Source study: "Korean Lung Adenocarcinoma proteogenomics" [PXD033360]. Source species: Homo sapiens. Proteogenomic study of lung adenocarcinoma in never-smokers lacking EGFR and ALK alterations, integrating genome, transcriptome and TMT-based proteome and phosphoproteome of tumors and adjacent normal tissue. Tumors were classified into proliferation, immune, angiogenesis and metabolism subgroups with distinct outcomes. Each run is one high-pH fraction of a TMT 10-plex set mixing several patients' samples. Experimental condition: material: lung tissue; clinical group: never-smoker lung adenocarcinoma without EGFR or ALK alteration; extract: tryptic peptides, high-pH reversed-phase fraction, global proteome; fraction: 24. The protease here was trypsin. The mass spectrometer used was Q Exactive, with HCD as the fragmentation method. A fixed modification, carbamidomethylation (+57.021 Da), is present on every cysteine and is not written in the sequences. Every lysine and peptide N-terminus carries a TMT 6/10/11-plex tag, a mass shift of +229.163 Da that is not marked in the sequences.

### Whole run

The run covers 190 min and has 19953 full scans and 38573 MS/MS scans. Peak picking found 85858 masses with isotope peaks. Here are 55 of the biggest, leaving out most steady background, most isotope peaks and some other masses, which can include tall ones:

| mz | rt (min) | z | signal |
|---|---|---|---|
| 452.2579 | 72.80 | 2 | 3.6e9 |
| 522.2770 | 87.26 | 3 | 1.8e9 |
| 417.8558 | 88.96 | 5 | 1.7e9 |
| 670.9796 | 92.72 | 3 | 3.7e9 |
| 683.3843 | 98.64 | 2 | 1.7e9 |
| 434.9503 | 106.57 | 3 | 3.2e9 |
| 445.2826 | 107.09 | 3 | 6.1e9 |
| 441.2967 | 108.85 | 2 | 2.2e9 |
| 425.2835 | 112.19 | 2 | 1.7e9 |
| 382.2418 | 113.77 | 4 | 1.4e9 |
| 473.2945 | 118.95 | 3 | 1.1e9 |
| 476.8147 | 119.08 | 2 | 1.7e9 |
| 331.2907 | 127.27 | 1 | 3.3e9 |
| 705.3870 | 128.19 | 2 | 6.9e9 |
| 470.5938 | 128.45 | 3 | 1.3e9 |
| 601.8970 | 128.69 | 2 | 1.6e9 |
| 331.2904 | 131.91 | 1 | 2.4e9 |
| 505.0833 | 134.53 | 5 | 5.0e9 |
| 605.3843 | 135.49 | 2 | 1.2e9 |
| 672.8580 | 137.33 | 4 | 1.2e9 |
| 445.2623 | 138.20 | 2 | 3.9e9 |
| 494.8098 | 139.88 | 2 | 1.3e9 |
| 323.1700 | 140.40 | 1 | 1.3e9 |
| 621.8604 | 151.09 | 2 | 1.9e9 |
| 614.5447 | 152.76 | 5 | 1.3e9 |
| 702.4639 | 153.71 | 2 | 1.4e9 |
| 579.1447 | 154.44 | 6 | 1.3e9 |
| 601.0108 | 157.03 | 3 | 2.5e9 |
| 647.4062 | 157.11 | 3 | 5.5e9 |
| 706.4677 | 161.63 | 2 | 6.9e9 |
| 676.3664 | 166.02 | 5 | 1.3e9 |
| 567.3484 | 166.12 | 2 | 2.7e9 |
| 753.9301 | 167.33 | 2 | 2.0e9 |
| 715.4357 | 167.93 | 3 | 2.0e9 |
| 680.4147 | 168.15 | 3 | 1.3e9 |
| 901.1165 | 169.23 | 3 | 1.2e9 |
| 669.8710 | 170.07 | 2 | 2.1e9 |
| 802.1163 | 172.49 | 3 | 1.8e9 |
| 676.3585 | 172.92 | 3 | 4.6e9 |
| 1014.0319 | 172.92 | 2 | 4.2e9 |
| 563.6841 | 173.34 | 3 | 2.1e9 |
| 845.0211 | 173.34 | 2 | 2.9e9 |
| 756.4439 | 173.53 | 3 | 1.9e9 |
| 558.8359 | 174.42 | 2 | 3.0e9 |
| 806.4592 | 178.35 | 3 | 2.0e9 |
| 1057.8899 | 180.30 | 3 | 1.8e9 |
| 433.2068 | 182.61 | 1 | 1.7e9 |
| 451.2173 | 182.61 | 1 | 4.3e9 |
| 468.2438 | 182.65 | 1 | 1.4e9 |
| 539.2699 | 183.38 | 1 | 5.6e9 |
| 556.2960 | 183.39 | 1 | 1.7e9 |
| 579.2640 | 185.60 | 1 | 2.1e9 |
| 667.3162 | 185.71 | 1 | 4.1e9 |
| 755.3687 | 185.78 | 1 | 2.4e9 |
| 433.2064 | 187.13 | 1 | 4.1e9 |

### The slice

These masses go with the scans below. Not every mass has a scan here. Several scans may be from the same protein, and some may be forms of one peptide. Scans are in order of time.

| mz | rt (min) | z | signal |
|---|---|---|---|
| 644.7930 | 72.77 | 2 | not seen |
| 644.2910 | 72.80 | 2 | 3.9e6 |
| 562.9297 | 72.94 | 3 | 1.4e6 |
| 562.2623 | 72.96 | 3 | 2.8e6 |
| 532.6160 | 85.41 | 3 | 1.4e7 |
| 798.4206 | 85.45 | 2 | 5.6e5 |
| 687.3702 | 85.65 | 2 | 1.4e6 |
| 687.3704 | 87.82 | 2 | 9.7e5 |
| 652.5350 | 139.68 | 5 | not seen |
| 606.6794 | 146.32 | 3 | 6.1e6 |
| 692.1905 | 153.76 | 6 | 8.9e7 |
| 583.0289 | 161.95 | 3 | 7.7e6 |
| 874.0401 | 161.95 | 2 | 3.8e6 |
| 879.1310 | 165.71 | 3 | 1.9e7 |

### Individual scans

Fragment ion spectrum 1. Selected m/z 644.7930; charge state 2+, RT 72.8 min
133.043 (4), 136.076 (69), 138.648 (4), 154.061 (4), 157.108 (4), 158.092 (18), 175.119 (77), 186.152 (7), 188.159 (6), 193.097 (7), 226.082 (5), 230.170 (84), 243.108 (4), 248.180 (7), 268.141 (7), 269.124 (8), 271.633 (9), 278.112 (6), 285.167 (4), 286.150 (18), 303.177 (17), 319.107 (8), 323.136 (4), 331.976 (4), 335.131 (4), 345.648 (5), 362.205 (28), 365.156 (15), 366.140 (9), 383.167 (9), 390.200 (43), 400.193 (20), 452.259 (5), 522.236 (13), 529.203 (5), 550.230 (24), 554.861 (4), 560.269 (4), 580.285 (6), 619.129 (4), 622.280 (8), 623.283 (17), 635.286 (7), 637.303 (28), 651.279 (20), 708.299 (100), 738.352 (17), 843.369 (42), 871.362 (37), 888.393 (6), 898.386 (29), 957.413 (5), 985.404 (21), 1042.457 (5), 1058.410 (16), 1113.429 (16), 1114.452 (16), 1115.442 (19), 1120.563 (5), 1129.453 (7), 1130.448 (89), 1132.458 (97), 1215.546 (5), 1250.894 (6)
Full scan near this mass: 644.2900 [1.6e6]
What each peak is: 133.04 [immonium C(cam)] | 136.08 [immonium Y] | 157.11 [y1-H2O+] | 158.09 [y1-NH3+] | 175.12 [y1+] | 230.17 [intact tag] | 243.11 [int. NQ] | 278.11 [int. YN] | 285.17 [y2-H2O+] | 286.15 [y2-NH3+] | 303.18 [y2+] | 319.11 [int. CTG] | 335.13 [int. GYN] | 362.21 [a1+] | 390.20 [b1+] | 400.19 [y3-NH3+] | 522.24 [a2+] | 550.23 [b2+] | 580.29 [y4+] | 623.28 [a3+] | 635.29 [p-H2O++] | 637.30 [y5+] | 651.28 [b3+] | 708.30 [b4+] | 738.35 [y6+] | 843.37 [a5+] | 871.36 [b5+] | 898.39 [y7+] | 957.41 [a6+] | 985.40 [b6+]
Best match: CCTGYNQR isolated at M+1
Chance of being right: 99%

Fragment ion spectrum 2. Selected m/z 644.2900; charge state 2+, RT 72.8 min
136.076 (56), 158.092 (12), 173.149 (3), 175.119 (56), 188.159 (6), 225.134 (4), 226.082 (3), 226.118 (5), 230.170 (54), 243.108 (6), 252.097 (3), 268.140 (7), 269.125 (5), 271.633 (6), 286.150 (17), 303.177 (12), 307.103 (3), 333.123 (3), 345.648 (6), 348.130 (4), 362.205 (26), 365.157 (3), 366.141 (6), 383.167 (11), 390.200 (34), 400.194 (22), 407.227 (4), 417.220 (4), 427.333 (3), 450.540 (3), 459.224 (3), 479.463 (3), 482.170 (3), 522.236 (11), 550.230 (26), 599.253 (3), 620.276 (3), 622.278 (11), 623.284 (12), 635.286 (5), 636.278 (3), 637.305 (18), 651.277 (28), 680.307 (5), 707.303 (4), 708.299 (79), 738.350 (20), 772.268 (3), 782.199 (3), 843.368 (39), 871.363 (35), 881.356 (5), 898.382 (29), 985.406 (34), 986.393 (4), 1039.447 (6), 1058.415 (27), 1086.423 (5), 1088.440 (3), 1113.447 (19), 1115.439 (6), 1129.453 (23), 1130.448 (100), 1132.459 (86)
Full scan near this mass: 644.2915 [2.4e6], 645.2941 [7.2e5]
What each peak is: 136.08 [immonium Y] | 158.09 [y1-NH3+] | 175.12 [y1+] | 230.17 [intact tag] | 243.11 [int. NQ] | 286.15 [y2-NH3+] | 303.18 [y2+] | 362.21 [a1+] | 390.20 [b1+] | 400.19 [y3-NH3+] | 417.22 [y3+] | 482.17 [int. CTGY] | 522.24 [a2+] | 550.23 [b2+] | 620.28 [y5-NH3+] | 623.28 [a3+] | 635.29 [p-H2O++] | 637.31 [y5+] | 651.28 [b3+] | 680.31 [a4+] | 708.30 [b4+] | 738.35 [y6+] | 843.37 [a5+] | 871.36 [b5+] | 881.36 [y7-NH3+] | 898.38 [y7+] | 985.41 [b6+]
Best match: CCTGYNQR
Chance of being right: 99%

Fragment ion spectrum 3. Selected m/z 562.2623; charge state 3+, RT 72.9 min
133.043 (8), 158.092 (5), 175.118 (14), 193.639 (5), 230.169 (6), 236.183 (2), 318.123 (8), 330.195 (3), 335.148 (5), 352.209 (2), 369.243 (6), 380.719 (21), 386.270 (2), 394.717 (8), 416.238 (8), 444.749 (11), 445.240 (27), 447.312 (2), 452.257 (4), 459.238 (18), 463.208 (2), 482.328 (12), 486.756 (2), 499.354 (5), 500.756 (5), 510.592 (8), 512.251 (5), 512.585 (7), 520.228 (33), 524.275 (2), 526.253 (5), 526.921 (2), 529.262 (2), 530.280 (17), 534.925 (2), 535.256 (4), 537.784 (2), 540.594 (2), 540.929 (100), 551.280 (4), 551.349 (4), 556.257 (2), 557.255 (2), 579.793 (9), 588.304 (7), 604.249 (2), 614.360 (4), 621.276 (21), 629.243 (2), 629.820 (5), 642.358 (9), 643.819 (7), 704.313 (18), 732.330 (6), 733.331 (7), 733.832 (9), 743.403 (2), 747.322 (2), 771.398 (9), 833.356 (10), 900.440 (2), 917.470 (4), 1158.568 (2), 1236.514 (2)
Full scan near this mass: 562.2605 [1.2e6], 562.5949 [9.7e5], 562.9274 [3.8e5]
What each peak is: 133.04 [immonium C(cam)] | 158.09 [y1-NH3+] | 175.12 [y1+] | 193.64 [b1++] | 230.17 [intact tag] | 318.12 [y2-NH3+] | 330.20 [b3++] | 335.15 [y2+] | 386.27 [b1+] | 394.72 [b4++] | 459.24 [b5++] | 463.21 [y3+] | 482.33 [b2-NH3+] | 499.35 [b2+] | 520.23 [y4+] | 540.93 [p-CH4SO+++] | 556.26 [p-H2O+++] | 604.25 [y5-NH3+] | 621.28 [y5+] | 642.36 [b3-NH3+] | 704.31 [y6-CH4SO+] | 747.32 [b10-NH3++] | 771.40 [b4-NH3+] | 833.36 [y7-CH4SO+] | 900.44 [b5-NH3+] | 917.47 [b5+] | 1158.57 [b8-CH4SO+]
Best match: RLCEEM(ox)TGQCR
Chance of being right: 99%

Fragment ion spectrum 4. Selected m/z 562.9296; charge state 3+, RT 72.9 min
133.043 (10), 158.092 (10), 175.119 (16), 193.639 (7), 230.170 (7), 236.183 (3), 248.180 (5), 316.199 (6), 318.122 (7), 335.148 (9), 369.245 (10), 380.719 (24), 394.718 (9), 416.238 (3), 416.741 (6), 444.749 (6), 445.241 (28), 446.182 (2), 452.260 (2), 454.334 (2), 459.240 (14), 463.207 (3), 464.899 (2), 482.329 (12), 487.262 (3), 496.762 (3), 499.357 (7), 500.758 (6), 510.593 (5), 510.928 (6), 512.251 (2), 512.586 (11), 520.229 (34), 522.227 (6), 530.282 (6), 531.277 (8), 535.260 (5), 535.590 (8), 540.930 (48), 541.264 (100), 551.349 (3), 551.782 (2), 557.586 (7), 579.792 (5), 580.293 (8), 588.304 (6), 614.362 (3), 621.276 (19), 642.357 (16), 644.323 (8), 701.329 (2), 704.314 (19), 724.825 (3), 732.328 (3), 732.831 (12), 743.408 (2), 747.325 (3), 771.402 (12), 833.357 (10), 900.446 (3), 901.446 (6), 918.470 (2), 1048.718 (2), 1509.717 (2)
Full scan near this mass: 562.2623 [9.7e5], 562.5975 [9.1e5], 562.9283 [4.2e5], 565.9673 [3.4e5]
What each peak is: 133.04 [immonium C(cam)] | 158.09 [y1-NH3+] | 175.12 [y1+] | 193.64 [b1++] | 230.17 [intact tag] | 318.12 [y2-NH3+] | 335.15 [y2+] | 394.72 [b4++] | 446.18 [y3-NH3+] | 459.24 [b5++] | 463.21 [y3+] | 482.33 [b2-NH3+] | 499.36 [b2+] | 520.23 [y4+] | 540.93 [p-CH4SO+++] | 541.26 [p-CH4SO+++ iso1] | 621.28 [y5+] | 642.36 [b3-NH3+] | 704.31 [y6-CH4SO+] | 747.33 [b10-NH3++] | 771.40 [b4-NH3+] | 833.36 [y7-CH4SO+] | 900.45 [b5-NH3+] | 901.45 [b5-NH3+ iso1]
Best match: RLCEEM(ox)TGQCR isolated at M+2
Chance of being right: 99%

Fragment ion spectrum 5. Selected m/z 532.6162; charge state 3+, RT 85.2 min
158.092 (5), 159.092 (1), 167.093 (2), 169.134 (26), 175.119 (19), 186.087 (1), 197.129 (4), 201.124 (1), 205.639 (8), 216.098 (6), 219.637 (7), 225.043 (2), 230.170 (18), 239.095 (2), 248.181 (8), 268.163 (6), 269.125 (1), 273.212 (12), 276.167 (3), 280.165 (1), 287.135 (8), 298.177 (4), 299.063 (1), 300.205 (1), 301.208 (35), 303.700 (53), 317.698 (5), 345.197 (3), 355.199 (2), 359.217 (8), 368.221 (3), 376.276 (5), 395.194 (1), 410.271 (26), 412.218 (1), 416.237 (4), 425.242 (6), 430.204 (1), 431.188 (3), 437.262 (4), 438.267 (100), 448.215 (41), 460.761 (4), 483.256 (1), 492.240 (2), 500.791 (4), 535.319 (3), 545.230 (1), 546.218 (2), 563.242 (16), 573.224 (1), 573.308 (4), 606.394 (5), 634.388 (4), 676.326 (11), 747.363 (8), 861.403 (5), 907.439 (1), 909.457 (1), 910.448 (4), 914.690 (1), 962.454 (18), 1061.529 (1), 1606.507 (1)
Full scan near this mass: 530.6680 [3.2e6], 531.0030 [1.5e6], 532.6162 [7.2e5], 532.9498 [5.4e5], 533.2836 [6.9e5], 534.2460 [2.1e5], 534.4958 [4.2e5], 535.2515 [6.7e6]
What each peak is: 158.09 [y1-NH3+] | 169.13 [int. PV-CO] | 175.12 [y1+] | 186.09 [int. NA] | 197.13 [int. PV] | 201.12 [int. VT] | 216.10 [y4-NH3++] | 219.64 [b2++] | 230.17 [intact tag] | 268.16 [b3++] | 273.21 [a1+] | 280.17 [int. PVT-H2O] | 287.14 [y2-NH3+] | 298.18 [int. PVT] | 301.21 [b1+] | 317.70 [b4++] | 359.22 [b5-H2O++] | 368.22 [b5++] | 410.27 [a2+] | 412.22 [int. PVTN] | 416.24 [b6-H2O++] | 425.24 [b6++] | 430.20 [y4-H2O+] | 431.19 [y4-NH3+] | 438.27 [b2+] | 448.22 [y4+] | 460.76 [b7++] | 483.26 [int. PVTNA] | 535.32 [b3+] | 545.23 [y5-H2O+] | 546.22 [y5-NH3+] | 563.24 [y5+] | 606.39 [a4+] | 634.39 [b4+] | 676.33 [y6+] | 747.36 [y7+] | 861.40 [y8+] | 962.45 [y9+] | 1061.53 [y10+]
Best match: AHPVTNAIDGSER
Chance of being right: 99%

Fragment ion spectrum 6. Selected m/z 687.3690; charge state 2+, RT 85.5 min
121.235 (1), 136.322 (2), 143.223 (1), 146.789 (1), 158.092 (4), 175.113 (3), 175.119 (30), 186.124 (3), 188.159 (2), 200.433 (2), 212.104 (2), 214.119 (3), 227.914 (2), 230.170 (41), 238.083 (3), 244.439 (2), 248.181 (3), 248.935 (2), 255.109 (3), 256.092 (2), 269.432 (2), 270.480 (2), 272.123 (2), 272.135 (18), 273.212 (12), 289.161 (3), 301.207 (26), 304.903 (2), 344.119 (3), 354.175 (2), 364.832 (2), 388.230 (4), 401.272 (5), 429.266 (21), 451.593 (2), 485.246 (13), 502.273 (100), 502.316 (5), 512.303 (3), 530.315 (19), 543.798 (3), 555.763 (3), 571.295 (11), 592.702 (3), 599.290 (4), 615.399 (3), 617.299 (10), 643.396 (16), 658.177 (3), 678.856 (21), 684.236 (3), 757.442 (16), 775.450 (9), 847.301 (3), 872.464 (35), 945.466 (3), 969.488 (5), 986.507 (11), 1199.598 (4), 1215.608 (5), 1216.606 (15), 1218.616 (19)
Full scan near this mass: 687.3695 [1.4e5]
What each peak is: 158.09 [y1-NH3+] | 175.12 [y1+] | 186.12 [int. NV-CO] | 214.12 [int. NV] | 230.17 [intact tag] | 272.14 [y2-NH3+] | 273.21 [a1+] | 289.16 [y2+] | 301.21 [b1+] | 344.12 [int. NN(deam)N] | 388.23 [y3+] | 401.27 [a2+] | 429.27 [b2+] | 485.25 [y4-NH3+] | 502.27 [y4+] | 502.32 [a3+] | 512.30 [b3-H2O+] | 530.32 [b3+] | 615.40 [a4+] | 617.30 [y5+] | 643.40 [b4+] | 678.86 [p-NH3++] | 757.44 [b5+] | 872.46 [b6+] | 945.47 [y8+] | 969.49 [b7-NH3+] | 986.51 [b7+]
Best match: AQTLNN(deam)NVNR
Chance of being right: 99%

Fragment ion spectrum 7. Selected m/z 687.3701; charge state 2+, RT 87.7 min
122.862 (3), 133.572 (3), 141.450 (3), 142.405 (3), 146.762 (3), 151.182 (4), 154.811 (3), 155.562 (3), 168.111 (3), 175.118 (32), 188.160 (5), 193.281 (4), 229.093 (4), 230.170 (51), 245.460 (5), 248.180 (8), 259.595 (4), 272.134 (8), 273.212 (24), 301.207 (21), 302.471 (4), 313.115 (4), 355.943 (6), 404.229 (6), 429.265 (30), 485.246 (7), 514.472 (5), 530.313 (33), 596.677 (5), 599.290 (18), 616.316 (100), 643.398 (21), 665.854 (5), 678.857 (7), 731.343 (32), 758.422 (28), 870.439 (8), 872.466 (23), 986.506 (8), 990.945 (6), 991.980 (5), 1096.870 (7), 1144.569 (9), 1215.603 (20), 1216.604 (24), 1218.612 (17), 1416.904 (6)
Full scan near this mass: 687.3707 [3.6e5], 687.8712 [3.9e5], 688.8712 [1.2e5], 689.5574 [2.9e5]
Same precursor as scan 6, but 2 min later. A modification may sit on another residue here, which would move the fragments between the two sites. Shared peaks include scan 6's b1+, b2+, b3+, b4+, b6+, b7+ and y1+.
What each peak is: 175.12 [y1+] | 229.09 [int. NN] | 230.17 [intact tag] | 272.13 [y2-NH3+] | 273.21 [a1+] | 301.21 [b1+] | 429.27 [b2+] | 485.25 [y4-NH3+] | 530.31 [b3+] | 599.29 [y5-NH3+] | 616.32 [y5+] | 643.40 [b4+] | 678.86 [p-NH3++] | 731.34 [y6+] | 758.42 [b5+] | 872.47 [b6+] | 986.51 [b7+]
Best match: AQTLN(deam)NNVNR
Chance of being right: 99%

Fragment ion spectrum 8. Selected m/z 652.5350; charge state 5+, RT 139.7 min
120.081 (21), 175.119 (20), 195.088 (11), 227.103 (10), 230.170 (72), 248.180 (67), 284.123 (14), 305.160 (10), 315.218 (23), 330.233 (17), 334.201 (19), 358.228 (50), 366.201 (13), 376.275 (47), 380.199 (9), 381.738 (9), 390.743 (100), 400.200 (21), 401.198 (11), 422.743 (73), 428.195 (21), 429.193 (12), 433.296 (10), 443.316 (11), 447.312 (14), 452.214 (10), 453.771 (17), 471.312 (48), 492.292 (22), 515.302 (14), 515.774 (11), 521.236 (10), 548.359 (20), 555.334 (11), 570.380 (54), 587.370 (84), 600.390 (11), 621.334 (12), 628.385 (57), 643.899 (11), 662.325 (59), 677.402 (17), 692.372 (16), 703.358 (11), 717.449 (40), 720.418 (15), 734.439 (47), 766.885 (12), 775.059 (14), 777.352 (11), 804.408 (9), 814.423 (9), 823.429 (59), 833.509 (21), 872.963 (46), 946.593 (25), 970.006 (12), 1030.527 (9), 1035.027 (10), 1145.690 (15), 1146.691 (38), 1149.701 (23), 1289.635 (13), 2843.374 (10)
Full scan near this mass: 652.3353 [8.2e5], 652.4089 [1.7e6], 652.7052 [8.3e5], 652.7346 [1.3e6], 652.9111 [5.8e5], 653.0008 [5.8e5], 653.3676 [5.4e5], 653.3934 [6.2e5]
What each peak is: 120.08 [immonium F] | 175.12 [y1+] | 230.17 [intact tag] | 305.16 [y2-NH3+] | 492.29 [y4+] | 555.33 [b3-CH4SO+] | 621.33 [y5+] | 692.37 [y6+] | 766.89 [y13++] | 775.06 [y21+++] | 814.42 [y14-H2O++] | 823.43 [y14++] | 872.96 [y15++] | 970.01 [y17++] | 1289.64 [y11+]
Best match: M(ox)LEM(ox)GITGPEGHVLSRPEELEAEAVFR
Chance of being right: 90%

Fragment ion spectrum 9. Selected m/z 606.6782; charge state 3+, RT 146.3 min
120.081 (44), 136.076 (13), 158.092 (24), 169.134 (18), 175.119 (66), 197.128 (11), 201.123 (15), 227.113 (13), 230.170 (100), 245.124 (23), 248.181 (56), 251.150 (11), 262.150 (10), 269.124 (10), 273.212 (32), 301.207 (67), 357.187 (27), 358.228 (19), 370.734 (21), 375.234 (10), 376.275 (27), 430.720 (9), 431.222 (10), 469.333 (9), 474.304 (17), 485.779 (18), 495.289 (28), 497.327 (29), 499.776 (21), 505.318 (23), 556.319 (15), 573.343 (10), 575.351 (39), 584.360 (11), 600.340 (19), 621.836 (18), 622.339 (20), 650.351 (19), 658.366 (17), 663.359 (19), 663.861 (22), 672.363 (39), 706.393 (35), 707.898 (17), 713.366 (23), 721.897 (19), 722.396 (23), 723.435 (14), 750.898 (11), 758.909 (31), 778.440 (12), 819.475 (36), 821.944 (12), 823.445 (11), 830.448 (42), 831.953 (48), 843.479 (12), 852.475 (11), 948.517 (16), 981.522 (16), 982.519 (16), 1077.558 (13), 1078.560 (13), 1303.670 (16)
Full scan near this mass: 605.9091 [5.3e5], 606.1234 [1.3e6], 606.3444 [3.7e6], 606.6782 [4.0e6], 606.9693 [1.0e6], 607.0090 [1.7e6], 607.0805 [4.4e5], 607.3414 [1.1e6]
What each peak is: 158.09 [y1-NH3+] | 169.13 [int. PV-CO] | 175.12 [y1+] | 197.13 [int. PV] | 201.12 [int. TV] | 230.17 [intact tag] | 245.12 [y2-NH3+] | 262.15 [y2+] | 273.21 [a1+] | 301.21 [b1+] | 370.73 [b5++] | 375.23 [y3+] | 469.33 [a3+] | 474.30 [y4+] | 497.33 [b3+] | 499.78 [b7++] | 556.32 [b8++] | 575.35 [y5+] | 584.36 [b4+] | 600.34 [p-H2O+++] | 621.84 [b9++] | 622.34 [b9++ iso1] | 663.36 [b10-H2O++] | 663.86 [b10-H2O++ iso1] | 672.36 [b10++] | 706.39 [y6+] | 721.90 [b11++] | 722.40 [b11++ iso1] | 723.44 [b5-NH3+] | 758.91 [y13++] | 778.44 [b12++] | 819.48 [y7+] | 852.48 [b6-NH3+] | 948.52 [y8+] | 981.52 [b7-NH3+] | 982.52 [b7-NH3+ iso1] | 1077.56 [y9+] | 1078.56 [y9+ iso1] | 1303.67 [y11-NH3+]
Best match: APVSREELMTVLSR isolated at M+1
Chance of being right: 99%

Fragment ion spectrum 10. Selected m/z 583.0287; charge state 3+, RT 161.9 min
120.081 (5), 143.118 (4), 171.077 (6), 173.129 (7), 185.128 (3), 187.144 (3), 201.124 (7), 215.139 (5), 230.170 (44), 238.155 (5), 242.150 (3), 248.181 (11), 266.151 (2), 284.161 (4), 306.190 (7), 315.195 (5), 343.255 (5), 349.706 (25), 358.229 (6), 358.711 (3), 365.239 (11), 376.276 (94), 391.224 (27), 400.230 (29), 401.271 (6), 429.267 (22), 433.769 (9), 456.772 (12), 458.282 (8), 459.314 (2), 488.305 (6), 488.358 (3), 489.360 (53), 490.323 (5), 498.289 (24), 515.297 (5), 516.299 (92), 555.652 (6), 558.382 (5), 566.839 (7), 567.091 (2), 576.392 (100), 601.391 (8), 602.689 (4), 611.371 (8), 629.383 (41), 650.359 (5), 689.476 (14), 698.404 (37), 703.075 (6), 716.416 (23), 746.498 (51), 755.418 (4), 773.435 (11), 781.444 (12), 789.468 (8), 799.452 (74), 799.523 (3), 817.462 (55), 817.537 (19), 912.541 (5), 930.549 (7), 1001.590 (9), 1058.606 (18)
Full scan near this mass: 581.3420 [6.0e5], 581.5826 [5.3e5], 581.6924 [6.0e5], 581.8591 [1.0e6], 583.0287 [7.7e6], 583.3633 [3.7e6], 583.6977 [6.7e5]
What each peak is: 173.13 [int. SI-CO] | 185.13 [int. LA] | 187.14 [int. TL-CO] | 201.12 [int. SI] | 215.14 [int. TL] | 230.17 [intact tag] | 242.15 [int. LAG] | 358.23 [b2+] | 365.24 [y5-NH3++] | 376.28 [y1+] | 401.27 [a3+] | 429.27 [b3+] | 488.31 [a4+] | 489.36 [y2+] | 498.29 [b4-H2O+] | 516.30 [b4+] | 558.38 [y3-H2O+] | 576.39 [y3+] | 601.39 [a5+] | 611.37 [b5-H2O+] | 629.38 [b5+] | 689.48 [y4+] | 698.40 [b6-H2O+] | 716.42 [b6+] | 746.50 [y5+] | 789.47 [a7+] | 799.45 [b7-H2O+] | 799.52 [y6-H2O+] | 817.46 [b7+] | 817.54 [y6+] | 912.54 [b8-H2O+] | 930.55 [b8+] | 1001.59 [b9+] | 1058.61 [b10+]
Best match: AGASISTLAGLSLK
Chance of being right: 99%

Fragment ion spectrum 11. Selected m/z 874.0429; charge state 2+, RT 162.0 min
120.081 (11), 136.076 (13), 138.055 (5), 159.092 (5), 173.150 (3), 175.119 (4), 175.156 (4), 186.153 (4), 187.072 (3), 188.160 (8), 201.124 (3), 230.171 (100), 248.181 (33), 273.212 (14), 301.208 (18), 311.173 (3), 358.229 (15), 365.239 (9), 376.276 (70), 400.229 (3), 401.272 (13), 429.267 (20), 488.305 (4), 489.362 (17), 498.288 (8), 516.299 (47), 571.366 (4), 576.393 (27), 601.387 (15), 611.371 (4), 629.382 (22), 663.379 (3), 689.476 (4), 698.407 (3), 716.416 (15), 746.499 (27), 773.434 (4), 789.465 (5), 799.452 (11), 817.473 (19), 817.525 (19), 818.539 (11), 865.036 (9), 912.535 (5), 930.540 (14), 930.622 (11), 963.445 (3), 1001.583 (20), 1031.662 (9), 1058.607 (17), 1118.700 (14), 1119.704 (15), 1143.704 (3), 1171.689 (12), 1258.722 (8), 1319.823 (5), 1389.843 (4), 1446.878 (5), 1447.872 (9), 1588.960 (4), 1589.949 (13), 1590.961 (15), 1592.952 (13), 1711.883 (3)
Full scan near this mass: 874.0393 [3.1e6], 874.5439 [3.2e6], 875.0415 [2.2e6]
The same neutral mass as scan 10, at another charge and at about the same time. Recurring here: scan 10's b8+, b9+, b10+, y1+, y2+, y3+, y4+ and y5+.
What each peak is: 201.12 [int. SI] | 230.17 [intact tag] | 273.21 [a1+] | 301.21 [b1+] | 358.23 [b2+] | 376.28 [y1+] | 401.27 [a3+] | 429.27 [b3+] | 488.31 [a4+] | 489.36 [y2+] | 498.29 [b4-H2O+] | 516.30 [b4+] | 576.39 [y3+] | 601.39 [a5+] | 611.37 [b5-H2O+] | 629.38 [b5+] | 689.48 [y4+] | 698.41 [b6-H2O+] | 716.42 [b6+] | 746.50 [y5+] | 799.45 [b7-H2O+] | 865.04 [p-H2O++] | 912.54 [b8-H2O+] | 930.54 [b8+] | 930.62 [y7+] | 1001.58 [b9+] | 1031.66 [y8+] | 1058.61 [b10+] | 1118.70 [y9+] | 1119.70 [y9+ iso1] | 1171.69 [b11+] | 1258.72 [b12+] | 1389.84 [y12+] | 1446.88 [y13+]
Best match: AGASISTLAGLSLK
Chance of being right: 99%

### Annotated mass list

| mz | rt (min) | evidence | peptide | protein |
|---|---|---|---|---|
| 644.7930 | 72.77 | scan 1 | CCTGYNQR isolated at M+1 | LAMA3 |
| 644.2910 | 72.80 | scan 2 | CCTGYNQR | LAMA3 |
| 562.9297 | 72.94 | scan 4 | RLCEEM(ox)TGQCR isolated at M+2 | LAMA3 |
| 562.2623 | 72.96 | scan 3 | RLCEEM(ox)TGQCR | LAMA3 |
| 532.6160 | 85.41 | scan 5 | AHPVTNAIDGSER | LAMA3 |
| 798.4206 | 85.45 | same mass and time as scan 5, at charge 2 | AHPVTNAIDGSER | LAMA3 |
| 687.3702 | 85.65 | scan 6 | AQTLNN(deam)NVNR | LAMA3 |
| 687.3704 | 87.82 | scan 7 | AQTLN(deam)NNVNR | LAMA3 |
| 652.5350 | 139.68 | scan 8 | M(ox)LEM(ox)GITGPEGHVLSRPEELEAEAVFR | DPYSL3 |
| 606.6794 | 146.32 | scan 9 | APVSREELMTVLSR isolated at M+1 | LAMA3 |
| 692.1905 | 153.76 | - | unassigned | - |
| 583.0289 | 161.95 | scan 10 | AGASISTLAGLSLK | DCTN4 |
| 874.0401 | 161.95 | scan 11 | AGASISTLAGLSLK | DCTN4 |
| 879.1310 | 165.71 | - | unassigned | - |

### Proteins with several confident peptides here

- Scans 1, 2, 3, 4, 5, 6, 7 and 9: 5 peptides of Laminin subunit alpha-3 (LAMA3, Q16787). These scans cover residues 113-125, 333-340, 1317-1327, 1599-1612 and 1916-1925 of its 3333 residues.